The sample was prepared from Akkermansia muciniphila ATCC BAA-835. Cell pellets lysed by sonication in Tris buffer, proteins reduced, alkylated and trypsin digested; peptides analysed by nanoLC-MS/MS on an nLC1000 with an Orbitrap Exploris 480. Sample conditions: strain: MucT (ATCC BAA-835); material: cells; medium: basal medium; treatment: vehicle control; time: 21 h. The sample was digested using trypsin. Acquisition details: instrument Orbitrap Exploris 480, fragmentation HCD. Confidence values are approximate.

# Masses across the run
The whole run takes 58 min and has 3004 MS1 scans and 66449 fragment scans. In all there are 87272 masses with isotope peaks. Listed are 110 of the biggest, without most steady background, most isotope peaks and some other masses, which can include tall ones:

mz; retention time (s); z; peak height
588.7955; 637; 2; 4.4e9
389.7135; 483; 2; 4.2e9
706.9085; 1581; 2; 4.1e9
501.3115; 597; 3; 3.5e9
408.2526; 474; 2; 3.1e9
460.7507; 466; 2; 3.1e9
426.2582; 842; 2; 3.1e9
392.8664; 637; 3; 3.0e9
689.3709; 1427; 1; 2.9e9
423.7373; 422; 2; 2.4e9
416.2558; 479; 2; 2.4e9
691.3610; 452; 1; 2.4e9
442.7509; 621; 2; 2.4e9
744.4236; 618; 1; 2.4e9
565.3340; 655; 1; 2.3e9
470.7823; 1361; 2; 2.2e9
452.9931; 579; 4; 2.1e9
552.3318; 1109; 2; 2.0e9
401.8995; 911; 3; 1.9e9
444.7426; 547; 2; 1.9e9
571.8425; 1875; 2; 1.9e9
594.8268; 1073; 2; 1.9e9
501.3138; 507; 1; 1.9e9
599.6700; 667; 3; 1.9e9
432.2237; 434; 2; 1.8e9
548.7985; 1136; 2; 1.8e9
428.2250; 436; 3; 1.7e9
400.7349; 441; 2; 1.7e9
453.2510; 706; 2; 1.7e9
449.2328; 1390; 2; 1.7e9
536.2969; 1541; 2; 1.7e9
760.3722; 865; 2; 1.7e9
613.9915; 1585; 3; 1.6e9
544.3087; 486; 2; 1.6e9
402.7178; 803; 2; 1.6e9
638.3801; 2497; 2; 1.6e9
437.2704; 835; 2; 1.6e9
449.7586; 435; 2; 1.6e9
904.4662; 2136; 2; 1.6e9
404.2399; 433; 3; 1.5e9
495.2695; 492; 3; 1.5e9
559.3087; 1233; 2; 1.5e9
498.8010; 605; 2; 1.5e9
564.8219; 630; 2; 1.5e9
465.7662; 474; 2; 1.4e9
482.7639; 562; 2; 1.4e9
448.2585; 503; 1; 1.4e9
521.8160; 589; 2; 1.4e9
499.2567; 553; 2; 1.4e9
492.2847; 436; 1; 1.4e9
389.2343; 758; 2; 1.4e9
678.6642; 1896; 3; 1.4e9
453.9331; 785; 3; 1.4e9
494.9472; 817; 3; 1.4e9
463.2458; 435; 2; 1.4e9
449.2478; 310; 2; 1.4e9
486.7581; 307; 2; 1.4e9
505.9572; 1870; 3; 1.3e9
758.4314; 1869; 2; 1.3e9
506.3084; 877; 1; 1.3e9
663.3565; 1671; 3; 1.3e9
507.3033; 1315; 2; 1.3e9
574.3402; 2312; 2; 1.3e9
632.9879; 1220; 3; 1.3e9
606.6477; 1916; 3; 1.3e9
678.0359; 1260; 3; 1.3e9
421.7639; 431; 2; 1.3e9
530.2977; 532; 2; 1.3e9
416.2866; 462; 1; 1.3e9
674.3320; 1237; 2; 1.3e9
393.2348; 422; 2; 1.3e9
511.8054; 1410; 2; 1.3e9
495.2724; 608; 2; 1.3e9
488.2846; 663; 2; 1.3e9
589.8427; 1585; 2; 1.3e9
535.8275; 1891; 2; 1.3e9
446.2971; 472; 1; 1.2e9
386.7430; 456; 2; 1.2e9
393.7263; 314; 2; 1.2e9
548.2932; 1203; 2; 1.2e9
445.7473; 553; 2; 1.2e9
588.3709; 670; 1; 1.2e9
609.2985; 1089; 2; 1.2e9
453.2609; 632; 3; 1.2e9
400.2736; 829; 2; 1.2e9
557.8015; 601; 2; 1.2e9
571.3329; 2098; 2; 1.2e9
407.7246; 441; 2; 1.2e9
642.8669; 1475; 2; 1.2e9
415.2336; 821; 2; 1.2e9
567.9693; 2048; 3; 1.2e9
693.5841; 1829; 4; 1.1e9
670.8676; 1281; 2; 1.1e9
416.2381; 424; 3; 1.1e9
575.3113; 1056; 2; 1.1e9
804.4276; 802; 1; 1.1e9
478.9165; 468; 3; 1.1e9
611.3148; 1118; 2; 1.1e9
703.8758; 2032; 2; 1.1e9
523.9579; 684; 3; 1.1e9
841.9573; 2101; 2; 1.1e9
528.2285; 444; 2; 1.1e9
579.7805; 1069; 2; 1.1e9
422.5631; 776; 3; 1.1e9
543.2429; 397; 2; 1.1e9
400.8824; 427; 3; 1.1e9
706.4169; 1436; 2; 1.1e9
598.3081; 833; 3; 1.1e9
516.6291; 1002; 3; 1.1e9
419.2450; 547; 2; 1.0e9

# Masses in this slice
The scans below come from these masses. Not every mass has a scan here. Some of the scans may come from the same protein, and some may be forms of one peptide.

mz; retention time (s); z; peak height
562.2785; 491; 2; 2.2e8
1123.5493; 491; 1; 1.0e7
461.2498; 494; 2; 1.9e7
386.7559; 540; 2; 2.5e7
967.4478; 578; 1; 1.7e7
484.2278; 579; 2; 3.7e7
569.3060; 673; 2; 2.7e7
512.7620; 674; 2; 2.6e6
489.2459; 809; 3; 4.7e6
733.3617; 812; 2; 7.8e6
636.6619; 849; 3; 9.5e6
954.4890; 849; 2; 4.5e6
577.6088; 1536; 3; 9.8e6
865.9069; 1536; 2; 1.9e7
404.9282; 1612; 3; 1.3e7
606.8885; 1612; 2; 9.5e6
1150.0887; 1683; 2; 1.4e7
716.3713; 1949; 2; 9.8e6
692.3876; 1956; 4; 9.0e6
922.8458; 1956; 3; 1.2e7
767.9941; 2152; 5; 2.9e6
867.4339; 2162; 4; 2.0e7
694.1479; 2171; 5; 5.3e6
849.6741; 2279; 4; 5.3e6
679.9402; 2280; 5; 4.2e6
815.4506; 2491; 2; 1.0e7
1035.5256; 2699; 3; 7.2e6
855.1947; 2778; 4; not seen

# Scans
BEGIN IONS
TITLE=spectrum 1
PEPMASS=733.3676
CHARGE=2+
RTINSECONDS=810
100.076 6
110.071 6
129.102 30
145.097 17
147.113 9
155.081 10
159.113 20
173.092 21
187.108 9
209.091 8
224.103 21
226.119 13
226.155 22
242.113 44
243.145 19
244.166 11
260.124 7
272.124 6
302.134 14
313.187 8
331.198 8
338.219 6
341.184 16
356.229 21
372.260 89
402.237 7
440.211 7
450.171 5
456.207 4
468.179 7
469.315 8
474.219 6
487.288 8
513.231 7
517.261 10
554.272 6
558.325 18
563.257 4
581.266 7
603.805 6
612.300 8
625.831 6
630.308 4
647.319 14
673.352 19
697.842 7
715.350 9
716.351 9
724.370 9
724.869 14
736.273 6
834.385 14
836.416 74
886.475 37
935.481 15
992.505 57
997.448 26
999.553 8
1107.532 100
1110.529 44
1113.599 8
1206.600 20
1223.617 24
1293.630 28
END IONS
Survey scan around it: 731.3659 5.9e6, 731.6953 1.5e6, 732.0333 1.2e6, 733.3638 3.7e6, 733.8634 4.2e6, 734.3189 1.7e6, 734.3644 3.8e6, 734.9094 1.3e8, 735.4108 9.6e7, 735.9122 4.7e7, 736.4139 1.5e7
Assigned peaks:
| m/z | ion |
|---|---|
| 147.113 | y_1 |
| 372.260 | y_3 |
| 487.288 | y_4 |
| 558.325 | y_5 |
| 673.352 | y_6 |
| 836.416 | y_7 |
| 935.481 | y_8 |
| 992.505 | y_9 |
| 1107.532 | y_10 |
| 554.272 | y_10++ |
| 1206.600 | y_11 |
| 603.805 | y_11++ |
| 1293.630 | y_12 |
| 647.319 | y_12++ |
| 697.842 | y_13++ |
| 173.092 | b_2 |
| 260.124 | b_3 |
| 474.219 | b_5 |
| 630.308 | b_7 |
| 129.102 | y_1-H2O |
| 155.081 | b_2-H2O |
| 242.113 | b_3-H2O |
| 341.184 | b_4-H2O |
| 456.207 | b_5-H2O |
| 513.231 | b_6-H2O |
| 612.300 | b_7-H2O |
| 145.097 | a_2 |
| 159.113 | internal SV-CO |
| 187.108 | internal SV |
| 226.155 | internal PK |
| 272.124 | internal VDG |
| 302.134 | internal SVD |
Peptide matches:
* ATSVDGVYDADPKK | probable
Protein: Uridylate kinase (pyrH, B2UKM0)
Another precursor seems to contribute: NKILYTTDGSEPK, 2+, precursor 733.37. Ions: b_2 243.145, y_2 244.166, b_3 356.229, b_4 469.315, y_5 517.261, y_8 834.385, y_9 997.448, y_10 1110.529, y_11 1223.617

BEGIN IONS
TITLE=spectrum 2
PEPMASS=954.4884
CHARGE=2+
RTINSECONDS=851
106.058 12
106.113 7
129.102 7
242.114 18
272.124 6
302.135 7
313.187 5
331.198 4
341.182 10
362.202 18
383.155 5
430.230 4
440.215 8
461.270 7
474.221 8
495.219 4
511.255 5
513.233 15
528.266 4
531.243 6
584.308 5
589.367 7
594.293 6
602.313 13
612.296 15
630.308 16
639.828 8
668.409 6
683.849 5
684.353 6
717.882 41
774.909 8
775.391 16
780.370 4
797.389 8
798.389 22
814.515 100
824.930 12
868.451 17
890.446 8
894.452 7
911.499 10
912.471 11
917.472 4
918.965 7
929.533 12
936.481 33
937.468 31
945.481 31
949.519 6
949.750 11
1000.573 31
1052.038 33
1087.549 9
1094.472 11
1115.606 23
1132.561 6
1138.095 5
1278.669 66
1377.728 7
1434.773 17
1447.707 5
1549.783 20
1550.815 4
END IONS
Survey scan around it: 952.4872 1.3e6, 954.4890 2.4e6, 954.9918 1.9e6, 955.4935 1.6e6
Against scan 1, this peptide measures about 442.24 Da heavier. Recurring here: that scan's b_5 and b_7. Shifted by that mass: scan 1's y_1 to 589.367 (y_6 here), y_3 to 814.515 (y_8 here), y_4 to 929.533 (y_9 here), y_5 to 1000.573 (y_10 here), y_6 to 1115.606 (y_11 here).
Assigned peaks:
| m/z | ion |
|---|---|
| 362.202 | y_4 |
| 461.270 | y_5 |
| 589.367 | y_6 |
| 814.515 | y_8 |
| 929.533 | y_9 |
| 1000.573 | y_10 |
| 1115.606 | y_11 |
| 1278.669 | y_12 |
| 639.828 | y_12++ |
| 1377.728 | y_13 |
| 1434.773 | y_14 |
| 717.882 | y_14++ |
| 1549.783 | y_15 |
| 775.391 | y_15++ |
| 824.930 | y_16++ |
| 868.451 | y_17++ |
| 918.965 | y_18++ |
| 474.221 | b_5 |
| 531.243 | b_6 |
| 630.308 | b_7 |
| 1094.472 | b_11 |
| 1447.707 | b_14 |
| 129.102 | y_1-H2O |
| 242.114 | b_3-H2O |
| 341.182 | b_4-H2O |
| 513.233 | b_6-H2O |
| 612.296 | b_7-H2O |
| 602.313 | a_7 |
| 945.481 | precursor-H2O++ |
| 272.124 | internal VDG |
| 302.135 | internal SVD |
Peptide matches:
* ATSVDGVYDADPKKVSGAK | confident
Protein: Uridylate kinase (pyrH, B2UKM0)

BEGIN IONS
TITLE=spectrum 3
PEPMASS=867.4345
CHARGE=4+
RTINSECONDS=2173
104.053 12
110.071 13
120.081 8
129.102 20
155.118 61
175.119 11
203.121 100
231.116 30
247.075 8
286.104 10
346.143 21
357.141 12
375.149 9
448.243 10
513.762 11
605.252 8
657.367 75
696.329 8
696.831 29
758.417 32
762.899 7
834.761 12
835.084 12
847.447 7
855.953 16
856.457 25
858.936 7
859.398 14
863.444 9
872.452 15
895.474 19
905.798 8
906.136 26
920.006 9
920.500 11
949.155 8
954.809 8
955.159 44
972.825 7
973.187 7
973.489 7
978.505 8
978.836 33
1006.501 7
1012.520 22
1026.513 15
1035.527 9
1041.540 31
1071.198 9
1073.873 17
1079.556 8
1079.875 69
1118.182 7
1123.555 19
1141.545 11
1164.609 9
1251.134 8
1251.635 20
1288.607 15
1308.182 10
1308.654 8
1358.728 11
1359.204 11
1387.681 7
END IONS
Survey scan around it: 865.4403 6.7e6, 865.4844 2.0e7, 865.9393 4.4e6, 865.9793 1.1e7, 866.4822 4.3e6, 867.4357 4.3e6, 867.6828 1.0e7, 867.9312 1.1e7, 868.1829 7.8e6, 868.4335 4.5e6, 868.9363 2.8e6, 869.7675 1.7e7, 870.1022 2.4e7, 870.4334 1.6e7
Assigned peaks:
| m/z | ion |
|---|---|
| 175.119 | y_1 |
| 657.367 | y_6 |
| 758.417 | y_7 |
| 895.474 | y_8 |
| 448.243 | y_8++ |
| 1026.513 | y_9 |
| 513.762 | y_9++ |
| 1141.545 | y_10 |
| 1288.607 | y_11 |
| 1387.681 | y_12 |
| 855.953 | y_15++ |
| 920.006 | y_16++ |
| 1251.134 | y_21++ |
| 905.798 | y_23+++ |
| 954.809 | y_24+++ |
| 978.505 | y_25+++ |
| 231.116 | b_2 |
| 346.143 | b_3 |
| 847.447 | y_15-NH3++ |
| 203.121 | a_2 |
| 247.075 | internal MD |
| 375.149 | internal DSTA |
| 104.053 | immonium M |
| 110.071 | immonium H |
| 120.081 | immonium F |
| 856.457 | y_15++ isotope |
| 906.136 | y_23+++ isotope |
| 920.500 | y_16++ isotope |
| 1251.635 | y_21++ isotope |
Peptide matches:
* VMDSTAFTLC[+71.0371]MDNKKPIIVFDMHTPGNITR | likely
Protein: Uridylate kinase (pyrH, B2UKM0), if the peptide is right

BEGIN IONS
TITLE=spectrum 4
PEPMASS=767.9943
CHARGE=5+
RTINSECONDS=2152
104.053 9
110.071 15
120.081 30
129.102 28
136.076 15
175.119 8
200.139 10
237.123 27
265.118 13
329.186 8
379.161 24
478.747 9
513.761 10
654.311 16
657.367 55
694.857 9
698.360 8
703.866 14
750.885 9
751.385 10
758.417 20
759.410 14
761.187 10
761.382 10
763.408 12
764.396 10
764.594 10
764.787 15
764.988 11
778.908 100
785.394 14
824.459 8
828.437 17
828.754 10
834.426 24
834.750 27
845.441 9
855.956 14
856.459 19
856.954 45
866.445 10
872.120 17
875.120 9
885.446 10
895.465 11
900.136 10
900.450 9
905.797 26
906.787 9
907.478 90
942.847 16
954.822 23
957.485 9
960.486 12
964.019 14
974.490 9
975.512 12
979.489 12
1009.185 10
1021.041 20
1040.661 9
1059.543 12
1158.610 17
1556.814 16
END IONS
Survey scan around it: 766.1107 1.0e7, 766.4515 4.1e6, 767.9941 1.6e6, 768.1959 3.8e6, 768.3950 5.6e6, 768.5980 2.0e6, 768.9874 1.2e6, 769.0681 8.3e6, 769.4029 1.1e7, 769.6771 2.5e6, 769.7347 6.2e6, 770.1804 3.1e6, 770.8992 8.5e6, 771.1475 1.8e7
Assigned peaks:
| m/z | ion |
|---|---|
| 175.119 | y_1 |
| 657.367 | y_6 |
| 329.186 | y_6++ |
| 758.417 | y_7 |
| 895.465 | y_8 |
| 513.761 | y_9++ |
| 750.885 | y_13++ |
| 855.956 | y_15++ |
| 834.426 | y_21+++ |
| 872.120 | y_22+++ |
| 905.797 | y_23+++ |
| 954.822 | y_24+++ |
| 974.490 | b_9 |
| 698.360 | b_6-NH3 |
| 785.394 | b_7-NH3 |
| 885.446 | b_8-H2O |
| 478.747 | b_9-H2O++ |
| 764.396 | precursor-H2O^5 |
| 764.594 | precursor-NH3^5 |
| 104.053 | immonium M |
| 110.071 | immonium H |
| 120.081 | immonium F |
| 751.385 | y_13++ isotope |
| 856.459 | y_15++ isotope |
Peptide matches:
* QLKVMDSTAFTLC[+71.0371]MDNKKPIIVFDMHTPGNITR | unlikely
Protein: Uridylate kinase (pyrH, B2UKM0), if the peptide is right

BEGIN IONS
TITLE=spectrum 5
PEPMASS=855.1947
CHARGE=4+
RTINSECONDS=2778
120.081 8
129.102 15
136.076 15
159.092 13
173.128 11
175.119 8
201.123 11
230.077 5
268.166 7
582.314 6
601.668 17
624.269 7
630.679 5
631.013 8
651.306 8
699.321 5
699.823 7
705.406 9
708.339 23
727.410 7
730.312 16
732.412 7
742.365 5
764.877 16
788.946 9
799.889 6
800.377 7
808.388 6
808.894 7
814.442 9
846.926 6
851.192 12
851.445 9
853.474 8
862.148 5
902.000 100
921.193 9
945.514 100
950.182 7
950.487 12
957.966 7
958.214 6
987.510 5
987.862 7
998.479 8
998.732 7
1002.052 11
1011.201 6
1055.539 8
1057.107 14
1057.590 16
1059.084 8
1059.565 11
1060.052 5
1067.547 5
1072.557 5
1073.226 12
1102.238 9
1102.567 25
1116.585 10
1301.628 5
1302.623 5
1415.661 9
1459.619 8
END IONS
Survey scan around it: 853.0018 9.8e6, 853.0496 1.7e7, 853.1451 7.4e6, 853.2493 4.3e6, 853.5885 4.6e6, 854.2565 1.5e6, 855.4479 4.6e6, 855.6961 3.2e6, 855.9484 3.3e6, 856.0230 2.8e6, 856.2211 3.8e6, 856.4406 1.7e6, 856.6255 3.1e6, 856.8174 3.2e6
Assigned peaks:
| m/z | ion |
|---|---|
| 175.119 | y_1 |
| 582.314 | y_5 |
| 732.412 | y_13++ |
| 788.946 | y_14++ |
| 853.474 | y_15++ |
| 902.000 | y_16++ |
| 601.668 | y_16+++ |
| 945.514 | y_17++ |
| 630.679 | y_17+++ |
| 1002.052 | y_18++ |
| 1059.084 | y_19++ |
| 1116.585 | y_20++ |
| 987.510 | y_27+++ |
| 1011.201 | y_28+++ |
| 1073.226 | y_30+++ |
| 1102.238 | y_31+++ |
| 201.123 | b_2 |
| 727.410 | b_7 |
| 814.442 | b_8 |
| 1055.539 | b_11 |
| 1301.628 | b_13 |
| 651.306 | b_13++ |
| 1415.661 | b_14 |
| 708.339 | b_14++ |
| 764.877 | b_15++ |
| 808.388 | b_16++ |
| 950.487 | b_10-H2O |
| 699.321 | b_14-H2O++ |
| 699.823 | b_14-NH3++ |
| 799.889 | b_16-NH3++ |
| 173.128 | a_2 |
| 230.077 | internal DN |
| 631.013 | y_17+++ isotope |
| 808.894 | b_16++ isotope |
| 1102.567 | y_31+++ isotope |
| 1302.623 | b_13 isotope |
Peptide matches:
* LSGEALRSPGSMDNISPEIVARIAEEIAQAHR | confident
Protein: Uridylate kinase (pyrH, B2UKM0)

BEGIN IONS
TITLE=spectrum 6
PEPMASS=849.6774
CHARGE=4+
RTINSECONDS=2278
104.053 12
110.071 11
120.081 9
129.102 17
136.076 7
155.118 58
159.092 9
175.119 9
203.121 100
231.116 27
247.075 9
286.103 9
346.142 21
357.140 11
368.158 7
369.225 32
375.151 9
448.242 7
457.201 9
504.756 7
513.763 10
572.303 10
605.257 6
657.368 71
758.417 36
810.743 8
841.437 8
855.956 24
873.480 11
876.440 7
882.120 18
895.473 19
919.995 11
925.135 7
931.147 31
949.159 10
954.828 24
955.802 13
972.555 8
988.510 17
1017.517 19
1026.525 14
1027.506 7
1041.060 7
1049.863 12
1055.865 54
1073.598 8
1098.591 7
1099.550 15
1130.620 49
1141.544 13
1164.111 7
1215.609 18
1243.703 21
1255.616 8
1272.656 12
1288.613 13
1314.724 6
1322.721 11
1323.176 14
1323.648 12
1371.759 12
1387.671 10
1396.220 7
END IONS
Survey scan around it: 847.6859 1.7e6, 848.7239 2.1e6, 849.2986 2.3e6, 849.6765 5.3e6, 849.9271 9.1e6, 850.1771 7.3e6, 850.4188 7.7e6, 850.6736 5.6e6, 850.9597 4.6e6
Assigned peaks:
| m/z | ion |
|---|---|
| 175.119 | y_1 |
| 657.368 | y_6 |
| 758.417 | y_7 |
| 895.473 | y_8 |
| 448.242 | y_8++ |
| 1026.525 | y_9 |
| 513.763 | y_9++ |
| 1141.544 | y_10 |
| 1288.613 | y_11 |
| 1387.671 | y_12 |
| 855.956 | y_15++ |
| 919.995 | y_16++ |
| 1041.060 | y_18++ |
| 1098.591 | y_19++ |
| 1164.111 | y_20++ |
| 1215.609 | y_21++ |
| 810.743 | y_21+++ |
| 882.120 | y_23+++ |
| 1396.220 | y_24++ |
| 931.147 | y_24+++ |
| 954.828 | y_25+++ |
| 988.510 | y_26+++ |
| 1017.517 | y_27+++ |
| 1055.865 | y_28+++ |
| 1099.550 | y_29+++ |
| 231.116 | b_2 |
| 346.142 | b_3 |
| 605.257 | b_6 |
| 504.756 | y_9-H2O++ |
| 203.121 | a_2 |
| 247.075 | internal MD |
| 375.151 | internal DSTA |
| 104.053 | immonium M |
| 110.071 | immonium H |
| 120.081 | immonium F |
Peptide matches:
* VMDSTAFTLCMDNKKPIIVFDMHTPGNITR | probable
Protein: Uridylate kinase (pyrH, B2UKM0)
Another precursor seems to contribute: EAQGAIGTVYDLLPPR, 2+, precursor 850.46. Ions: y_3 369.225, y_7 873.480, y_8 972.555, y_9 1073.598, y_10 1130.620, y_11 1243.703, y_13 1371.759

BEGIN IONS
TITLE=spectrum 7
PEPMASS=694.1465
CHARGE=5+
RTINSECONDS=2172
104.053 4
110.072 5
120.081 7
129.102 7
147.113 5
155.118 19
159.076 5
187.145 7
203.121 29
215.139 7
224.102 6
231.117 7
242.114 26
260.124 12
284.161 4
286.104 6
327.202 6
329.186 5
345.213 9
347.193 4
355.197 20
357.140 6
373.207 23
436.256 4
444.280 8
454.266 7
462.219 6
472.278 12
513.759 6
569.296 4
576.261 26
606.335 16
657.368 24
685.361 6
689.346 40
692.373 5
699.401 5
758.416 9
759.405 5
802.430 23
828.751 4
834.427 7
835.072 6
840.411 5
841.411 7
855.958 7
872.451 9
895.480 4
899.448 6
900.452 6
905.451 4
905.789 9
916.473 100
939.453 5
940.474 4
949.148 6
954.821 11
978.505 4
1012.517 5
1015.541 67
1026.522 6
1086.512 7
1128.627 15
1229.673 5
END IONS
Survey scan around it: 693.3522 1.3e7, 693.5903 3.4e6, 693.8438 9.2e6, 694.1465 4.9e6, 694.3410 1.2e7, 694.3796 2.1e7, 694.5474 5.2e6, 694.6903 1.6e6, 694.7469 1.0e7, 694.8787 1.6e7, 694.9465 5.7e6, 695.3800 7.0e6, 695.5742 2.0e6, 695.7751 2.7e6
Assigned peaks:
| m/z | ion |
|---|---|
| 657.368 | y_6 |
| 329.186 | y_6++ |
| 758.416 | y_7 |
| 895.480 | y_8 |
| 1026.522 | y_9 |
| 513.759 | y_9++ |
| 855.958 | y_15++ |
| 834.427 | y_21+++ |
| 905.789 | y_23+++ |
| 954.821 | y_24+++ |
| 978.505 | y_25+++ |
| 231.117 | b_2 |
| 203.121 | a_2 |
| 104.053 | immonium M |
| 110.072 | immonium H |
| 120.081 | immonium F |
Peptide matches:
* VMDSTAFTLC[+71.0371]MDNKKPIIVFDMHTPGNITR | unlikely
Protein: Uridylate kinase (pyrH, B2UKM0), if the peptide is right

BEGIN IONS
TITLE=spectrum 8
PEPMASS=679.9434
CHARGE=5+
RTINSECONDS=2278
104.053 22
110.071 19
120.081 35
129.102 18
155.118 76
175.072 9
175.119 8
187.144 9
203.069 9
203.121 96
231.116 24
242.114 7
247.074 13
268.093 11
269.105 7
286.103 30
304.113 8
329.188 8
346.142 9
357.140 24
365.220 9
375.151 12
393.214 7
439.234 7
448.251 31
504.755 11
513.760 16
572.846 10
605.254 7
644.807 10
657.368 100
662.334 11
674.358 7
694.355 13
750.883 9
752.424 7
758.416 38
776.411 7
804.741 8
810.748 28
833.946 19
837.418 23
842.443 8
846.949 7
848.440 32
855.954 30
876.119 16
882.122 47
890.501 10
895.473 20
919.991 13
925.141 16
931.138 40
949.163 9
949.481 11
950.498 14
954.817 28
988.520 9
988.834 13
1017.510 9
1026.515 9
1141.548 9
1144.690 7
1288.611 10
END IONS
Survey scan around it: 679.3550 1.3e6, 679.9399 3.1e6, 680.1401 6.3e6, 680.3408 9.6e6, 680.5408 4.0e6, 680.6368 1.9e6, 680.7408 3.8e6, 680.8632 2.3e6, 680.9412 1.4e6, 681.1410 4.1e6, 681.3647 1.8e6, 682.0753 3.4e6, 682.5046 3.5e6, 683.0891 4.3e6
Same neutral mass as scan 6, at another charge and at about the same time. Shared peaks include scan 6's y_15++, y_16++, y_21+++, y_23+++, y_24+++, y_25+++, y_26+++ and y_27+++.
Assigned peaks:
| m/z | ion |
|---|---|
| 175.119 | y_1 |
| 657.368 | y_6 |
| 329.188 | y_6++ |
| 758.416 | y_7 |
| 895.473 | y_8 |
| 1026.515 | y_9 |
| 513.760 | y_9++ |
| 1141.548 | y_10 |
| 1288.611 | y_11 |
| 644.807 | y_11++ |
| 694.355 | y_12++ |
| 750.883 | y_13++ |
| 855.954 | y_15++ |
| 919.991 | y_16++ |
| 776.411 | y_20+++ |
| 810.748 | y_21+++ |
| 848.440 | y_22+++ |
| 882.122 | y_23+++ |
| 931.138 | y_24+++ |
| 954.817 | y_25+++ |
| 988.520 | y_26+++ |
| 1017.510 | y_27+++ |
| 231.116 | b_2 |
| 346.142 | b_3 |
| 605.254 | b_6 |
| 439.234 | y_8-H2O++ |
| 504.755 | y_9-H2O++ |
| 846.949 | y_15-H2O++ |
| 203.121 | a_2 |
| 247.074 | internal MD |
| 269.105 | internal MH |
| 286.103 | internal DST-H2O |
| 304.113 | internal DST |
| 375.151 | internal DSTA |
| 104.053 | immonium M |
| 110.071 | immonium H |
| 120.081 | immonium F |
Peptide matches:
* VMDSTAFTLCMDNKKPIIVFDMHTPGNITR | probable
Protein: Uridylate kinase (pyrH, B2UKM0)

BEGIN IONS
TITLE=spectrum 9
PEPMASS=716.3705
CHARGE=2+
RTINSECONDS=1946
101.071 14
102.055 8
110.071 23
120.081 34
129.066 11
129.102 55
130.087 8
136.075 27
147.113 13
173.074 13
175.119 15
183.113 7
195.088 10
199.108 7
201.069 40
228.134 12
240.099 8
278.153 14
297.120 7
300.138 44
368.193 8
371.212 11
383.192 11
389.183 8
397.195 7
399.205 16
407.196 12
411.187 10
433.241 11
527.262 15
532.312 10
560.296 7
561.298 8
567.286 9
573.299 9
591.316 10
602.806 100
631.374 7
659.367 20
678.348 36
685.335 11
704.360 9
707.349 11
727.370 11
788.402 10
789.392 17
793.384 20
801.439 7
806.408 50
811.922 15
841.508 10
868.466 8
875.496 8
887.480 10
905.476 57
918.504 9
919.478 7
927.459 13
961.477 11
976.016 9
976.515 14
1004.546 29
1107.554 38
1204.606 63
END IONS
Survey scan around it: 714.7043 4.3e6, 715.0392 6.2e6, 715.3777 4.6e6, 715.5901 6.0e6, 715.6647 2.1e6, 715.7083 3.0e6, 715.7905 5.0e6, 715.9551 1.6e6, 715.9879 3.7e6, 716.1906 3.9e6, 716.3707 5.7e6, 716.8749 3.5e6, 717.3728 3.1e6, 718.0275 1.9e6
Assigned peaks:
| m/z | ion |
|---|---|
| 147.113 | y_1 |
| 278.153 | y_2 |
| 407.196 | y_3 |
| 591.316 | y_5 |
| 678.348 | y_6 |
| 806.408 | y_7 |
| 905.476 | y_8 |
| 1004.546 | y_9 |
| 1107.554 | y_10 |
| 1204.606 | y_11 |
| 602.806 | y_11++ |
| 129.066 | b_2 |
| 228.134 | b_3 |
| 527.262 | b_6 |
| 129.102 | y_1-H2O |
| 130.087 | y_1-NH3 |
| 389.183 | y_3-H2O |
| 788.402 | y_7-H2O |
| 101.071 | a_2 |
| 173.074 | internal PC-CO |
| 201.069 | internal PC |
| 300.138 | internal VPC |
| 399.205 | internal VPCV |
| 102.055 | immonium E |
Peptide matches:
* AGVPCVVQSAIEMK | confident
Protein: Uridylate kinase (pyrH, B2UKM0)

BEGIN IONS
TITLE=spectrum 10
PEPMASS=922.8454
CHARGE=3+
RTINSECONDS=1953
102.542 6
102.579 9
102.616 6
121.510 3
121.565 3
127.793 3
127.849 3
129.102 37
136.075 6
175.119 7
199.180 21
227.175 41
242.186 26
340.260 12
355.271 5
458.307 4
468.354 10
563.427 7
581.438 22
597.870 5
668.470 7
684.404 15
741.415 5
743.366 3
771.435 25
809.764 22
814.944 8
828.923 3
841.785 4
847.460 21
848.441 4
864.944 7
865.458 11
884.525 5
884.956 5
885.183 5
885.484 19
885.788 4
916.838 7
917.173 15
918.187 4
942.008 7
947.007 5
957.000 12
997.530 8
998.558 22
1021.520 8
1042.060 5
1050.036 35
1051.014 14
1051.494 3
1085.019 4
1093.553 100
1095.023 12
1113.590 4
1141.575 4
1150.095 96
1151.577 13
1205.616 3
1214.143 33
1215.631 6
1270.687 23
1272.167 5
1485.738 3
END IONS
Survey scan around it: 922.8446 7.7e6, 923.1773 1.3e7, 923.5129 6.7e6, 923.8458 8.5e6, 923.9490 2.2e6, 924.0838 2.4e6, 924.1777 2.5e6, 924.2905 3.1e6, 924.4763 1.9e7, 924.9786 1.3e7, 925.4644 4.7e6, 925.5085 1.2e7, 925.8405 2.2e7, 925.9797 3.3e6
Assigned peaks:
| m/z | ion |
|---|---|
| 175.119 | y_1 |
| 458.307 | y_4 |
| 684.404 | y_6 |
| 771.435 | y_7 |
| 884.525 | y_8 |
| 998.558 | y_9 |
| 1113.590 | y_10 |
| 1485.738 | y_14 |
| 743.366 | y_14++ |
| 864.944 | y_16++ |
| 957.000 | y_18++ |
| 1021.520 | y_19++ |
| 1050.036 | y_20++ |
| 1093.553 | y_21++ |
| 1150.095 | y_22++ |
| 1214.143 | y_23++ |
| 809.764 | y_23+++ |
| 1270.687 | y_24++ |
| 847.460 | y_24+++ |
| 227.175 | b_2 |
| 340.260 | b_3 |
| 468.354 | b_4 |
| 581.438 | b_5 |
| 668.470 | b_6 |
| 942.008 | b_18++ |
| 1042.060 | b_20++ |
| 1141.575 | y_22-NH3++ |
| 1205.616 | y_23-NH3++ |
| 563.427 | b_5-H2O |
| 199.180 | a_2 |
| 916.838 | precursor-H2O+++ |
| 917.173 | precursor-NH3+++ |
| 242.186 | internal LK |
| 355.271 | internal LLK |
Peptide matches:
* ILLKLSGEALRSPGSMDNISPEIVAR | confident
Protein: Uridylate kinase (pyrH, B2UKM0)

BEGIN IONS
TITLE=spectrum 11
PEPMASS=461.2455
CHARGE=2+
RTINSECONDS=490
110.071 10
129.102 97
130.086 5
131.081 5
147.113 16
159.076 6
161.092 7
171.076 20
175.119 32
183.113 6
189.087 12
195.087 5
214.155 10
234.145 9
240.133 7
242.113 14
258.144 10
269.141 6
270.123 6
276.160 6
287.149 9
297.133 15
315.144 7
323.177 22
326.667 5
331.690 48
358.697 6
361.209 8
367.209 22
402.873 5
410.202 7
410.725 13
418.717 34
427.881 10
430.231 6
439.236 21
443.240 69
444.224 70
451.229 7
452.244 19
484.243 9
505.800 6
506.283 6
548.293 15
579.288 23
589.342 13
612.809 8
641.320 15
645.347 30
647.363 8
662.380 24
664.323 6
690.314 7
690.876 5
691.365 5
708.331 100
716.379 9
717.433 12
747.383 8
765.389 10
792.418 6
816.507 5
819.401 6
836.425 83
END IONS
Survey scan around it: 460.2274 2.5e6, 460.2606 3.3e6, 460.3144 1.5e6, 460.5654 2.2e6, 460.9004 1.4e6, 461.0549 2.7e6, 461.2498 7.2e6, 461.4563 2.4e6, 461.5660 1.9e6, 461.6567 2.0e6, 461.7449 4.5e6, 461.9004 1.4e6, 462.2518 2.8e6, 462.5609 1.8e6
Assigned peaks:
| m/z | ion |
|---|---|
| 175.119 | y_1 |
| 662.380 | y_5 |
| 331.690 | y_5++ |
| 367.209 | y_6++ |
| 410.725 | y_7++ |
| 189.087 | b_2 |
| 747.383 | b_7 |
| 548.293 | y_4-NH3 |
| 645.347 | y_5-NH3 |
| 323.177 | y_5-NH3++ |
| 716.379 | y_6-NH3 |
| 358.697 | y_6-NH3++ |
| 171.076 | b_2-H2O |
| 242.113 | b_3-H2O |
| 410.202 | b_5-H2O |
| 161.092 | a_2 |
| 452.244 | precursor-H2O++ |
| 240.133 | internal APA |
Peptide matches:
* TSAPAYRR | probable
Protein: Uridylate kinase (pyrH, B2UKM0)

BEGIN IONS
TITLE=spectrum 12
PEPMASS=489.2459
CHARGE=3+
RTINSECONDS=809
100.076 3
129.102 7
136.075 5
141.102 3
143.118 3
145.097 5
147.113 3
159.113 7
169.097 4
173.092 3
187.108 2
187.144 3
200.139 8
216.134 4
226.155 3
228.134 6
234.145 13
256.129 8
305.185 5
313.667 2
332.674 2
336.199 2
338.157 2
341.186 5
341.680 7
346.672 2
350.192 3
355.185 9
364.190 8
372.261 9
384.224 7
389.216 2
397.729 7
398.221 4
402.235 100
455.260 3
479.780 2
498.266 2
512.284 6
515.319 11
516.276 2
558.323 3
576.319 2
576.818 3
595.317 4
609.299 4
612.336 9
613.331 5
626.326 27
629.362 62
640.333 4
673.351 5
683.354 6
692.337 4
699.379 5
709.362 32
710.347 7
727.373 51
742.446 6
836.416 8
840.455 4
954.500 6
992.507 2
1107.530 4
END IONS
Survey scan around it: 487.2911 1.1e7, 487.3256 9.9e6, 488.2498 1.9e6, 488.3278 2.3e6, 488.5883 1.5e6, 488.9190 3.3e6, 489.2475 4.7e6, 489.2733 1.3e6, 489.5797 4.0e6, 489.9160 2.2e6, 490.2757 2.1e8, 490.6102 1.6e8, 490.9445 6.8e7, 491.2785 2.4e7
The same neutral mass as scan 1, at another charge and at about the same time. Shared peaks include scan 1's b_2, y_1, y_3, y_5, y_6, y_7, y_9 and y_10.
Assigned peaks:
| m/z | ion |
|---|---|
| 147.113 | y_1 |
| 372.261 | y_3 |
| 558.323 | y_5 |
| 673.351 | y_6 |
| 836.416 | y_7 |
| 992.507 | y_9 |
| 1107.530 | y_10 |
| 173.092 | b_2 |
| 129.102 | y_1-H2O |
| 145.097 | a_2 |
| 136.075 | immonium Y |
Peptide matches:
* ATSVDGVYDADPKK | probable
Protein: Uridylate kinase (pyrH, B2UKM0)

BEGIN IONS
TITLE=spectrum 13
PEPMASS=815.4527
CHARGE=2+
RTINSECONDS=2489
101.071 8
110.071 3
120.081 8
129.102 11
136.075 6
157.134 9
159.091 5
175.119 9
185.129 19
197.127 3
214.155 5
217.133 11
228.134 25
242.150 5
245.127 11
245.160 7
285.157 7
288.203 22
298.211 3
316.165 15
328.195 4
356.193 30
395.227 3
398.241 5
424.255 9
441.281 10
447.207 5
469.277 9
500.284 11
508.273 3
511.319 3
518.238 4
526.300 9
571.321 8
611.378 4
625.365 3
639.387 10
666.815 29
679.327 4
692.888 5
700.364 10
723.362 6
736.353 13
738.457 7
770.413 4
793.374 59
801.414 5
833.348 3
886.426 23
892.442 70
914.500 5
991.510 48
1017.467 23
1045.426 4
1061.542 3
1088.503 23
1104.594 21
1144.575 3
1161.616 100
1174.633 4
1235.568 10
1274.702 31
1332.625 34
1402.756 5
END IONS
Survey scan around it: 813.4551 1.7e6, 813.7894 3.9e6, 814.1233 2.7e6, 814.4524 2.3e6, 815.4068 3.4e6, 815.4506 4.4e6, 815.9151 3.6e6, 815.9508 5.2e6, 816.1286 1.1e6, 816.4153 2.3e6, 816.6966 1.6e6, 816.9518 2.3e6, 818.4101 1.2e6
Assigned peaks:
| m/z | ion |
|---|---|
| 175.119 | y_1 |
| 679.327 | y_5 |
| 736.353 | y_6 |
| 793.374 | y_7 |
| 892.442 | y_8 |
| 991.510 | y_9 |
| 1104.594 | y_10 |
| 1161.616 | y_11 |
| 1274.702 | y_12 |
| 1402.756 | y_13 |
| 228.134 | b_3 |
| 356.193 | b_4 |
| 469.277 | b_5 |
| 526.300 | b_6 |
| 639.387 | b_7 |
| 738.457 | b_8 |
| 101.071 | a_2 |
| 328.195 | a_4 |
| 441.281 | a_5 |
| 214.155 | internal QI-CO |
| 242.150 | internal QI |
| 285.157 | internal GVQ |
| 398.241 | internal GVQI |
| 120.081 | immonium F |
| 159.091 | immonium W |
Peptide matches:
* AGVQIGLVVGGGNFWR | probable
Protein: Uridylate kinase (pyrH, B2UKM0)
Another precursor seems to contribute: ALLPFAMADEAPDIR, 2+, precursor 815.42. Ions: b_2 185.129, y_2 288.203, b_3 298.211, y_4 500.284, y_5 571.321, y_6 700.364, y_8 886.426, y_9 1017.467, y_10 1088.503, y_11 1235.568, y_12 1332.625

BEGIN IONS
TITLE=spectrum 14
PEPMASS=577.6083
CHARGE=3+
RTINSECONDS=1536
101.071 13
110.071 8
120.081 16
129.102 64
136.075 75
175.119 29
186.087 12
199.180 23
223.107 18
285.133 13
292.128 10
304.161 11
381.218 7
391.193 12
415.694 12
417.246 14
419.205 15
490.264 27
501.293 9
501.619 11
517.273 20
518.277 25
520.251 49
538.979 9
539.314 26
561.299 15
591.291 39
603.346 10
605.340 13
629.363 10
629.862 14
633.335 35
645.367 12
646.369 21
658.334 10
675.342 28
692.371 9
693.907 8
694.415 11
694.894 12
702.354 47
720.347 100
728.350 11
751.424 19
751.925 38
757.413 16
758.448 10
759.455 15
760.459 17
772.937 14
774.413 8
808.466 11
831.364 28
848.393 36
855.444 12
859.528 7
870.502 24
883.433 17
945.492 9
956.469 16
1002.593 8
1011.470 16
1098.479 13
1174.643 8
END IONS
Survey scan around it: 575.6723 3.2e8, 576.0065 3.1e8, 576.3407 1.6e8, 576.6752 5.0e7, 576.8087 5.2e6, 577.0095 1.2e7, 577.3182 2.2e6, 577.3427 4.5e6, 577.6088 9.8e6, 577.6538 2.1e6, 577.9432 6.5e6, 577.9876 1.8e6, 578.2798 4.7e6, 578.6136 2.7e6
Assigned peaks:
| m/z | ion |
|---|---|
| 175.119 | y_1 |
| 304.161 | y_2 |
| 417.246 | y_3 |
| 591.291 | y_4 |
| 848.393 | y_6 |
| 1098.479 | y_8 |
| 419.205 | b_3 |
| 520.251 | b_4 |
| 633.335 | b_5 |
| 883.433 | b_7 |
| 831.364 | y_6-NH3 |
| 415.694 | y_6-H2O++ |
| 702.354 | b_6-H2O |
| 605.340 | a_5 |
| 292.128 | internal YQ |
| 101.071 | immonium Q |
| 120.081 | immonium F |
| 136.075 | immonium Y |
Peptide matches:
* RFDTISYQEC[+71.0371]LER | probable
Protein: Uridylate kinase (pyrH, B2UKM0)

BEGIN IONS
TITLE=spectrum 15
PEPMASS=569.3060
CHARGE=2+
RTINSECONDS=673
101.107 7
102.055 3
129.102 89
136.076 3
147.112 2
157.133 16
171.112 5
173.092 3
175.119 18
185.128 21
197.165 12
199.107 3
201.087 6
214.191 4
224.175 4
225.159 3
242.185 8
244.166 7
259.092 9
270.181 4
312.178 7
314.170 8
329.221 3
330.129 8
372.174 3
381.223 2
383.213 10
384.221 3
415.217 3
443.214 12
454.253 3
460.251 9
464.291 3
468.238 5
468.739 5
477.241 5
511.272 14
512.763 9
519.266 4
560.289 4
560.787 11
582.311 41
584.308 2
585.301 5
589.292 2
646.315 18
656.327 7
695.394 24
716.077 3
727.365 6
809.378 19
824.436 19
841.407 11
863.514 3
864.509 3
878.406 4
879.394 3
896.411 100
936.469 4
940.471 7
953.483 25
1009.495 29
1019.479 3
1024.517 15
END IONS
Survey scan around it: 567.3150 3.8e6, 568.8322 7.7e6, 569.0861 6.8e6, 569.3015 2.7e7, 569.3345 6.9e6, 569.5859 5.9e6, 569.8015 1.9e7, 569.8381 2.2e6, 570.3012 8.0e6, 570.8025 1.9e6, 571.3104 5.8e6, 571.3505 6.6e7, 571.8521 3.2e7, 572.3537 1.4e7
Assigned peaks:
| m/z | ion |
|---|---|
| 175.119 | y_1 |
| 312.178 | y_2 |
| 383.213 | y_3 |
| 511.272 | y_4 |
| 582.311 | y_5 |
| 695.394 | y_6 |
| 824.436 | y_7 |
| 953.483 | y_8 |
| 477.241 | y_8++ |
| 1024.517 | y_9 |
| 512.763 | y_9++ |
| 185.128 | b_2 |
| 314.170 | b_3 |
| 443.214 | b_4 |
| 936.469 | y_8-NH3 |
| 468.238 | y_8-H2O++ |
| 468.739 | y_8-NH3++ |
| 157.133 | a_2 |
| 415.217 | a_4 |
| 560.289 | precursor-H2O++ |
| 560.787 | precursor-NH3++ |
| 330.129 | internal AEE |
| 372.174 | internal EEI |
| 384.221 | internal IAQA |
| 102.055 | immonium E |
Peptide matches:
* IAEEIAQAHR | confident
Protein: Uridylate kinase (pyrH, B2UKM0)
Another precursor seems to contribute: TPVNAAMAAHR, 2+, precursor 569.79. Ions: b_2 199.107, y_4 454.253, y_6 656.327, y_7 727.365, y_8 841.407, y_9 940.471

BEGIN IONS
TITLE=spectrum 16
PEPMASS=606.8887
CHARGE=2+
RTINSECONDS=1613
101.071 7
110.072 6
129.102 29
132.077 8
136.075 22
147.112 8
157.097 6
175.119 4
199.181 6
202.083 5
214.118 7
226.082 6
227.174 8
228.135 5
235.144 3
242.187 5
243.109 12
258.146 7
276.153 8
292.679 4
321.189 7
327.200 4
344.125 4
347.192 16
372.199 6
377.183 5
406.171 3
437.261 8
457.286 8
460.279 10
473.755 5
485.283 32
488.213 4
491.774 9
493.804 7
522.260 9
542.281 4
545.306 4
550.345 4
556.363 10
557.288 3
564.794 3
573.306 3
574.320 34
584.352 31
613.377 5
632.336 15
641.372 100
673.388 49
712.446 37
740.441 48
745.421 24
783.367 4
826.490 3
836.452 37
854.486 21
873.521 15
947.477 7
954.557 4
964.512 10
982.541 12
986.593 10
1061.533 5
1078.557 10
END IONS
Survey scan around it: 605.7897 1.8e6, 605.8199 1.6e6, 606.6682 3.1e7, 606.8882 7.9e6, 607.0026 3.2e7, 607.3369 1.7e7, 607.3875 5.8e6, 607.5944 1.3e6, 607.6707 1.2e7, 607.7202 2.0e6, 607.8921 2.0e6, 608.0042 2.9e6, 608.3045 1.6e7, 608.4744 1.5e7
Relative to scan 10, the neutral mass is about 1553.75 Da lighter. The peaks in common include that scan's b_2 and y_1. Shifted by that mass, divided by the ion's charge: scan 10's y_23++ to 437.261 (y_8++ here), y_24++ to 493.804 (y_9++ here).
Assigned peaks:
| m/z | ion |
|---|---|
| 175.119 | y_1 |
| 545.306 | y_5 |
| 632.336 | y_6 |
| 745.421 | y_7 |
| 873.521 | y_8 |
| 437.261 | y_8++ |
| 986.593 | y_9 |
| 493.804 | y_9++ |
| 550.345 | y_10++ |
| 227.174 | b_2 |
| 199.181 | a_2 |
Peptide matches:
* ILLKLSGEALR | confident
Protein: Uridylate kinase (pyrH, B2UKM0)
Another precursor seems to contribute: RQSIVGVNQYVNLAEK, 3+, precursor 606.67. Ions: y_1 147.112, y_2 276.153, y_3 347.192, b_3 372.199, y_4 460.279, b_4 485.283, y_5 574.320, b_5 584.352, b_6 641.372, y_6 673.388, b_7 740.441, y_7 836.452, b_8 854.486, y_8 964.512, b_9 982.541, y_9 1078.557

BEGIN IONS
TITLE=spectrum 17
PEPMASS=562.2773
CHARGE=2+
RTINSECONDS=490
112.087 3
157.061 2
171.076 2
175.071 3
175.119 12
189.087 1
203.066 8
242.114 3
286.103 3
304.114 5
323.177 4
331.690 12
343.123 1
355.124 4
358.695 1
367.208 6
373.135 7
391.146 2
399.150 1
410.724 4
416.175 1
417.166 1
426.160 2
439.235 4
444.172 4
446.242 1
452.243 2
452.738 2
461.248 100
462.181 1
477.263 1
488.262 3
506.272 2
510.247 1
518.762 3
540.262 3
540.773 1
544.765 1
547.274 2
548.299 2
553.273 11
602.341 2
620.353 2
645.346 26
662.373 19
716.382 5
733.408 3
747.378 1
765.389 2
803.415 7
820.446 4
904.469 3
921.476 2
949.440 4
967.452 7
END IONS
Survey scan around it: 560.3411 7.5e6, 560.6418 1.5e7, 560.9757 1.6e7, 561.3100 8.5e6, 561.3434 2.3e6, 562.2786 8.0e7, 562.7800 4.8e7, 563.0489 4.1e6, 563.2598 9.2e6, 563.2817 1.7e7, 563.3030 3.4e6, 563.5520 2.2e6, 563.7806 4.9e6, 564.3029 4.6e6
Compared with scan 11, the neutral mass is about 202.06 Da heavier. The peaks in common include that scan's y_1, y_5, y_5++, y_6++ and y_7++. Moved by the same mass: that scan's b_2 to 391.146 (b_4 here), b_7 to 949.440 (b_9 here).
Assigned peaks:
| m/z | ion |
|---|---|
| 175.119 | y_1 |
| 662.373 | y_5 |
| 331.690 | y_5++ |
| 733.408 | y_6 |
| 367.208 | y_6++ |
| 820.446 | y_7 |
| 410.724 | y_7++ |
| 461.248 | y_8++ |
| 518.762 | y_9++ |
| 203.066 | b_2 |
| 304.114 | b_3 |
| 391.146 | b_4 |
| 462.181 | b_5 |
| 949.440 | b_9 |
| 548.299 | y_4-NH3 |
| 645.346 | y_5-NH3 |
| 323.177 | y_5-NH3++ |
| 716.382 | y_6-NH3 |
| 358.695 | y_6-NH3++ |
| 803.415 | y_7-NH3 |
| 904.469 | y_8-NH3 |
| 452.243 | y_8-H2O++ |
| 452.738 | y_8-NH3++ |
| 510.247 | y_9-NH3++ |
| 286.103 | b_3-H2O |
| 373.135 | b_4-H2O |
| 444.172 | b_5-H2O |
| 175.071 | a_2 |
| 553.273 | precursor-H2O++ |
| 171.076 | internal TS-H2O |
| 189.087 | internal TS |
| 488.262 | internal PAYR |
| 112.087 | immonium R-NH3 |
Peptide matches:
* SDTSAPAYRR | confident
Protein: Uridylate kinase (pyrH, B2UKM0)

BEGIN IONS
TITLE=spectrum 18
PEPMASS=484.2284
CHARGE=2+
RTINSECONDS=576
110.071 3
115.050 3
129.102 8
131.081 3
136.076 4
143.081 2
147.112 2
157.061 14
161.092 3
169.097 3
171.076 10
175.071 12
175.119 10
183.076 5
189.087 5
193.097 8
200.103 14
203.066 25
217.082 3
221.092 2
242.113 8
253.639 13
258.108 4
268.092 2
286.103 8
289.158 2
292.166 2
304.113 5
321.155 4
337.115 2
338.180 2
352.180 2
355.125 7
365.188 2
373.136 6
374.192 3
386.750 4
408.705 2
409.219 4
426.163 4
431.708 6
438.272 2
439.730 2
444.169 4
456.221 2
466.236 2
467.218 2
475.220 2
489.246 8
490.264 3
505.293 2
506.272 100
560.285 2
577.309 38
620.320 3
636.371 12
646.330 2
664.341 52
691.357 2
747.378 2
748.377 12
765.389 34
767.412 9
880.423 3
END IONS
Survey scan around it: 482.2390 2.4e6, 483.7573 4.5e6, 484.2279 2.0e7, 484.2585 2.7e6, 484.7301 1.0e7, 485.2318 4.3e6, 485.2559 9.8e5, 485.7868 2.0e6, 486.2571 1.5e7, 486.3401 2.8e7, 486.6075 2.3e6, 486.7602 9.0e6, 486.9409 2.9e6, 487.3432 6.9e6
Compared with scan 17, the neutral mass is about 156.10 Da lighter. Recurring here: scan 17's b_2, b_3 and y_1. Shifted by that mass, divided by the ion's charge: that scan's y_5 to 506.272 (y_4 here), y_5++ to 253.639 (y_4++ here), y_6 to 577.309 (y_5 here), y_6++ to 289.158 (y_5++ here), y_7 to 664.341 (y_6 here).
Assigned peaks:
| m/z | ion |
|---|---|
| 175.119 | y_1 |
| 338.180 | y_2 |
| 409.219 | y_3 |
| 506.272 | y_4 |
| 253.639 | y_4++ |
| 577.309 | y_5 |
| 289.158 | y_5++ |
| 664.341 | y_6 |
| 765.389 | y_7 |
| 880.423 | y_8 |
| 203.066 | b_2 |
| 304.113 | b_3 |
| 321.155 | y_2-NH3 |
| 489.246 | y_4-NH3 |
| 560.285 | y_5-NH3 |
| 646.330 | y_6-H2O |
| 747.378 | y_7-H2O |
| 374.192 | y_7-H2O++ |
| 431.708 | y_8-H2O++ |
| 286.103 | b_3-H2O |
| 373.136 | b_4-H2O |
| 444.169 | b_5-H2O |
| 175.071 | a_2 |
| 475.220 | precursor-H2O++ |
| 161.092 | internal TS-CO |
| 169.097 | internal AP |
| 171.076 | internal TS-H2O |
| 189.087 | internal TS |
| 217.082 | internal DT |
| 136.076 | immonium Y |
Peptide matches:
* SDTSAPAYR | confident
Protein: Uridylate kinase (pyrH, B2UKM0)

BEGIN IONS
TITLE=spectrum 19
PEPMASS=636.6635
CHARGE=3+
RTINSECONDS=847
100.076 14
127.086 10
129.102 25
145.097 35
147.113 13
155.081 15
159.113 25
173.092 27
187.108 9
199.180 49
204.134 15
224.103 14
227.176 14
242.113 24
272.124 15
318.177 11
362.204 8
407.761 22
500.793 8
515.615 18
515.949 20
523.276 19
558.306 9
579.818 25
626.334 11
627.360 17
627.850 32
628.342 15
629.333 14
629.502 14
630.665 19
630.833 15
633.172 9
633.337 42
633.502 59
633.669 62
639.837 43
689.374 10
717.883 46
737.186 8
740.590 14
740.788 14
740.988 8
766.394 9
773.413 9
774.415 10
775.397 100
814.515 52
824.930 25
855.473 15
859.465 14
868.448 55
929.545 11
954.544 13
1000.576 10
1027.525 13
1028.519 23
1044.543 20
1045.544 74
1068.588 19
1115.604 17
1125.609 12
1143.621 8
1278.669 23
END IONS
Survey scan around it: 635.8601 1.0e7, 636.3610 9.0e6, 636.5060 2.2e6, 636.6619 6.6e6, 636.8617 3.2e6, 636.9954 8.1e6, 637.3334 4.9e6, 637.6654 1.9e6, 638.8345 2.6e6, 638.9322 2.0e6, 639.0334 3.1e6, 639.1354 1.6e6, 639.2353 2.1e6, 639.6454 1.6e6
The same neutral mass as scan 2, at another charge and at about the same time. Recurring here: that scan's y_10, y_11, y_12, y_12++, y_14++, y_15++, y_16++ and y_17++.
Assigned peaks:
| m/z | ion |
|---|---|
| 147.113 | y_1 |
| 362.204 | y_4 |
| 814.515 | y_8 |
| 407.761 | y_8++ |
| 929.545 | y_9 |
| 1000.576 | y_10 |
| 500.793 | y_10++ |
| 1115.604 | y_11 |
| 558.306 | y_11++ |
| 1278.669 | y_12 |
| 639.837 | y_12++ |
| 689.374 | y_13++ |
| 717.883 | y_14++ |
| 775.397 | y_15++ |
| 824.930 | y_16++ |
| 868.448 | y_17++ |
| 173.092 | b_2 |
| 129.102 | y_1-H2O |
| 630.833 | y_12-H2O++ |
| 766.394 | y_15-H2O++ |
| 155.081 | b_2-H2O |
| 242.113 | b_3-H2O |
| 145.097 | a_2 |
| 159.113 | internal SV-CO |
| 187.108 | internal SV |
| 272.124 | internal VDG |
Peptide matches:
* ATSVDGVYDADPKKVSGAK | confident
Protein: Uridylate kinase (pyrH, B2UKM0)

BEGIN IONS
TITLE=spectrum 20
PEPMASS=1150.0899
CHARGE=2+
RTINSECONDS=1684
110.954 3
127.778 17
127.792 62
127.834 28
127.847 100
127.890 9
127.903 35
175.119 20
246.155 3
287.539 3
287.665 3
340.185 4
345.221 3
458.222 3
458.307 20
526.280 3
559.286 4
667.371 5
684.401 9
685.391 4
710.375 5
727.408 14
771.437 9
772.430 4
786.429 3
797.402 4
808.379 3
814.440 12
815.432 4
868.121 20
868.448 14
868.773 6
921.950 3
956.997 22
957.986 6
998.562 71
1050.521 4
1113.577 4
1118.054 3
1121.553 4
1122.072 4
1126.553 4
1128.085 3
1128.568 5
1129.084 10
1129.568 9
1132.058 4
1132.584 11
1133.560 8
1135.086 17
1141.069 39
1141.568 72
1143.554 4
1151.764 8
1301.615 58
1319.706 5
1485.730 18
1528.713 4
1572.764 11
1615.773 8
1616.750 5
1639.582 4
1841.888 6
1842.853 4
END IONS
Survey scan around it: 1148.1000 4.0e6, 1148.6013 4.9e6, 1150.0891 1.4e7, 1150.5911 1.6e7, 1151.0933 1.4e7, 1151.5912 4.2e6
Relative to scan 10, this peptide measures about 467.35 Da lighter. Recurring here: scan 10's y_1, y_4, y_6, y_7, y_9, y_10, y_14 and y_18++. Moved by the same mass, divided by the ion's charge: that scan's b_20++ to 808.379 (b_16++ here).
Assigned peaks:
| m/z | ion |
|---|---|
| 175.119 | y_1 |
| 246.155 | y_2 |
| 345.221 | y_3 |
| 458.307 | y_4 |
| 684.401 | y_6 |
| 771.437 | y_7 |
| 998.562 | y_9 |
| 1113.577 | y_10 |
| 1485.730 | y_14 |
| 1572.764 | y_15 |
| 956.997 | y_18++ |
| 458.222 | b_5 |
| 727.408 | b_7 |
| 814.440 | b_8 |
| 1301.615 | b_13 |
| 1615.773 | b_16 |
| 808.379 | b_16++ |
| 1841.888 | b_18 |
| 667.371 | y_6-NH3 |
| 710.375 | b_7-NH3 |
| 797.402 | b_8-NH3 |
| 1141.069 | precursor-H2O++ |
| 1141.568 | precursor-NH3++ |
| 340.185 | internal PEI |
Peptide matches:
* LSGEALRSPGSMDNISPEIVAR | confident
Protein: Uridylate kinase (pyrH, B2UKM0)

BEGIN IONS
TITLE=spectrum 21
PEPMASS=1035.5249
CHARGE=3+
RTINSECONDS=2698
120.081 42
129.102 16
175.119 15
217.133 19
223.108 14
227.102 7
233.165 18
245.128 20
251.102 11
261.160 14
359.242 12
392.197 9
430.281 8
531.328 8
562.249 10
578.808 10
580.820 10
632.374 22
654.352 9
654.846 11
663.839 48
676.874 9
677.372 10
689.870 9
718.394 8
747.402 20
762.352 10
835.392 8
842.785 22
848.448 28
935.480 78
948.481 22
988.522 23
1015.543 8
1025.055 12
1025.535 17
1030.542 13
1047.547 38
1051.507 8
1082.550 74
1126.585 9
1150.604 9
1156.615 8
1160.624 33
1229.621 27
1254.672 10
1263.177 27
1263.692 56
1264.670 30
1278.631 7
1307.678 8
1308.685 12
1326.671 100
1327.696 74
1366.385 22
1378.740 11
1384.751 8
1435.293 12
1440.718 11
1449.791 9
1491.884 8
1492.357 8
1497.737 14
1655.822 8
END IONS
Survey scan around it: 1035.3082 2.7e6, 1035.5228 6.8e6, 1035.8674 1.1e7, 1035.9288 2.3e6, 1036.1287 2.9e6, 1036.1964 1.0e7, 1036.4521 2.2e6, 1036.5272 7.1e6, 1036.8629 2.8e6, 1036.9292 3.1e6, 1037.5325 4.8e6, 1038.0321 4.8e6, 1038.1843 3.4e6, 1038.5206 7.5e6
Assigned peaks:
| m/z | ion |
|---|---|
| 175.119 | y_1 |
| 359.242 | y_3 |
| 430.281 | y_4 |
| 531.328 | y_5 |
| 632.374 | y_6 |
| 747.402 | y_7 |
| 848.448 | y_8 |
| 935.480 | y_9 |
| 1082.550 | y_10 |
| 1229.621 | y_11 |
| 1326.671 | y_12 |
| 663.839 | y_12++ |
| 1440.718 | y_13 |
| 1497.737 | y_14 |
| 1655.822 | y_16 |
| 251.102 | b_2 |
| 835.392 | b_7 |
| 948.481 | b_8 |
| 1047.547 | b_9 |
| 1160.624 | b_10 |
| 580.820 | b_10++ |
| 654.352 | b_11++ |
| 1378.740 | b_12 |
| 689.870 | b_12++ |
| 1449.791 | b_13 |
| 1126.585 | y_22-H2O++ |
| 1278.631 | b_24-H2O++ |
| 223.108 | a_2 |
| 217.133 | internal PF-CO |
| 233.165 | internal IF-CO |
| 245.128 | internal PF |
| 261.160 | internal IF |
| 392.197 | internal PFF |
| 120.081 | immonium F |
Peptide matches:
* SYLDNNKIVIFAAGTGNPFFSTDTTAALR | confident
Protein: Uridylate kinase (pyrH, B2UKM0)

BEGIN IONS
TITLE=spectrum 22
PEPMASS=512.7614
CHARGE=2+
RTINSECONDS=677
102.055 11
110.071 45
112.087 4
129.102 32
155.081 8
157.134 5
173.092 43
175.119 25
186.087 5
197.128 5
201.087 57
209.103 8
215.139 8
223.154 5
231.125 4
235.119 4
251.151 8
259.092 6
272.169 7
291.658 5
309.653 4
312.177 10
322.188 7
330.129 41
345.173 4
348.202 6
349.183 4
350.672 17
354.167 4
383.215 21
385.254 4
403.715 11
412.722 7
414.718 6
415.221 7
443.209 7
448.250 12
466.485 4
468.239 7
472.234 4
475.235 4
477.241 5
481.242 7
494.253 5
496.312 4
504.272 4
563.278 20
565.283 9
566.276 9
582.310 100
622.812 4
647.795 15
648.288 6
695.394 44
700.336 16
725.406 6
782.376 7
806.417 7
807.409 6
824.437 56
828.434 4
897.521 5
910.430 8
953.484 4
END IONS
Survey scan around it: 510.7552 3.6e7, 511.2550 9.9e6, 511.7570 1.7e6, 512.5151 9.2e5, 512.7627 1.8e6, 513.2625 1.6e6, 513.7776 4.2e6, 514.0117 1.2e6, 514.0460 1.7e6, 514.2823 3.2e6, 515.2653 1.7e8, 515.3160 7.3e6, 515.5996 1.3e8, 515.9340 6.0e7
Relative to scan 15, this peptide measures about 113.09 Da lighter. The peaks in common include scan 15's y_1, y_2, y_3, y_5, y_6, y_7, y_8 and y_8++. Moved by the same mass: scan 15's b_3 to 201.087 (b_2 here), b_4 to 330.129 (b_3 here).
Assigned peaks:
| m/z | ion |
|---|---|
| 175.119 | y_1 |
| 312.177 | y_2 |
| 383.215 | y_3 |
| 582.310 | y_5 |
| 291.658 | y_5++ |
| 695.394 | y_6 |
| 348.202 | y_6++ |
| 824.437 | y_7 |
| 412.722 | y_7++ |
| 953.484 | y_8 |
| 477.241 | y_8++ |
| 201.087 | b_2 |
| 330.129 | b_3 |
| 443.209 | b_4 |
| 565.283 | y_5-NH3 |
| 807.409 | y_7-NH3 |
| 403.715 | y_7-H2O++ |
| 468.239 | y_8-H2O++ |
| 173.092 | a_2 |
| 415.221 | a_4 |
| 209.103 | internal AH |
| 259.092 | internal EE |
| 102.055 | immonium E |
| 110.071 | immonium H |
| 112.087 | immonium R-NH3 |
Peptide matches:
* AEEIAQAHR | confident
Protein: Uridylate kinase (pyrH, B2UKM0)

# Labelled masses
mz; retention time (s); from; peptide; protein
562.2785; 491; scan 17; SDTSAPAYRR; pyrH
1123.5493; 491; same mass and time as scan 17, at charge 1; SDTSAPAYRR; pyrH
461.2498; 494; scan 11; TSAPAYRR; pyrH
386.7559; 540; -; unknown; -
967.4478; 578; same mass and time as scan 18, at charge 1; SDTSAPAYR; pyrH
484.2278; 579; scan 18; SDTSAPAYR; pyrH
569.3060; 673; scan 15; IAEEIAQAHR; pyrH
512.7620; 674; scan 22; AEEIAQAHR; pyrH
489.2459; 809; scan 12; ATSVDGVYDADPKK; pyrH
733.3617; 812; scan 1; ATSVDGVYDADPKK; pyrH
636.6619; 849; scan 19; ATSVDGVYDADPKKVSGAK; pyrH
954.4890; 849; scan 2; ATSVDGVYDADPKKVSGAK; pyrH
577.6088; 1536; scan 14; RFDTISYQEC[+71.0371]LER; pyrH
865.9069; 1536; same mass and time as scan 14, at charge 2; RFDTISYQEC[+71.0371]LER; pyrH
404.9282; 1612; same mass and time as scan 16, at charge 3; ILLKLSGEALR; pyrH
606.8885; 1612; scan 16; ILLKLSGEALR; pyrH
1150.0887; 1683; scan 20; LSGEALRSPGSMDNISPEIVAR; pyrH
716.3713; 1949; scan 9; AGVPCVVQSAIEMK; pyrH
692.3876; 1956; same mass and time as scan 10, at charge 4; ILLKLSGEALRSPGSMDNISPEIVAR; pyrH
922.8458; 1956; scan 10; ILLKLSGEALRSPGSMDNISPEIVAR; pyrH
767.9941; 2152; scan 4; QLKVMDSTAFTLC[+71.0371]MDNKKPIIVFDMHTPGNITR (only a guess); pyrH, if the peptide is right
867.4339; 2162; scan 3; VMDSTAFTLC[+71.0371]MDNKKPIIVFDMHTPGNITR (uncertain); pyrH, if the peptide is right
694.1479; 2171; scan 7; VMDSTAFTLC[+71.0371]MDNKKPIIVFDMHTPGNITR (only a guess); pyrH, if the peptide is right
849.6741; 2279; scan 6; VMDSTAFTLCMDNKKPIIVFDMHTPGNITR; pyrH
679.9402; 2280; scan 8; VMDSTAFTLCMDNKKPIIVFDMHTPGNITR; pyrH
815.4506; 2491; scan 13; AGVQIGLVVGGGNFWR; pyrH
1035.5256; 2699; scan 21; SYLDNNKIVIFAAGTGNPFFSTDTTAALR; pyrH
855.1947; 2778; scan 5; LSGEALRSPGSMDNISPEIVARIAEEIAQAHR; pyrH

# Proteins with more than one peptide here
- Scans 1, 2, 5, 6, 8, 9, 10, 11, 12, 13, 14, 15, 16, 17, 18, 19, 20, 21 and 22: 16 peptides of Uridylate kinase (pyrH, B2UKM0). These scans cover residues 2-63, 99-112, 125-153, 165-196 and 200-229 of its 241 residues. Scans 3, 4 and 7 may belong here too.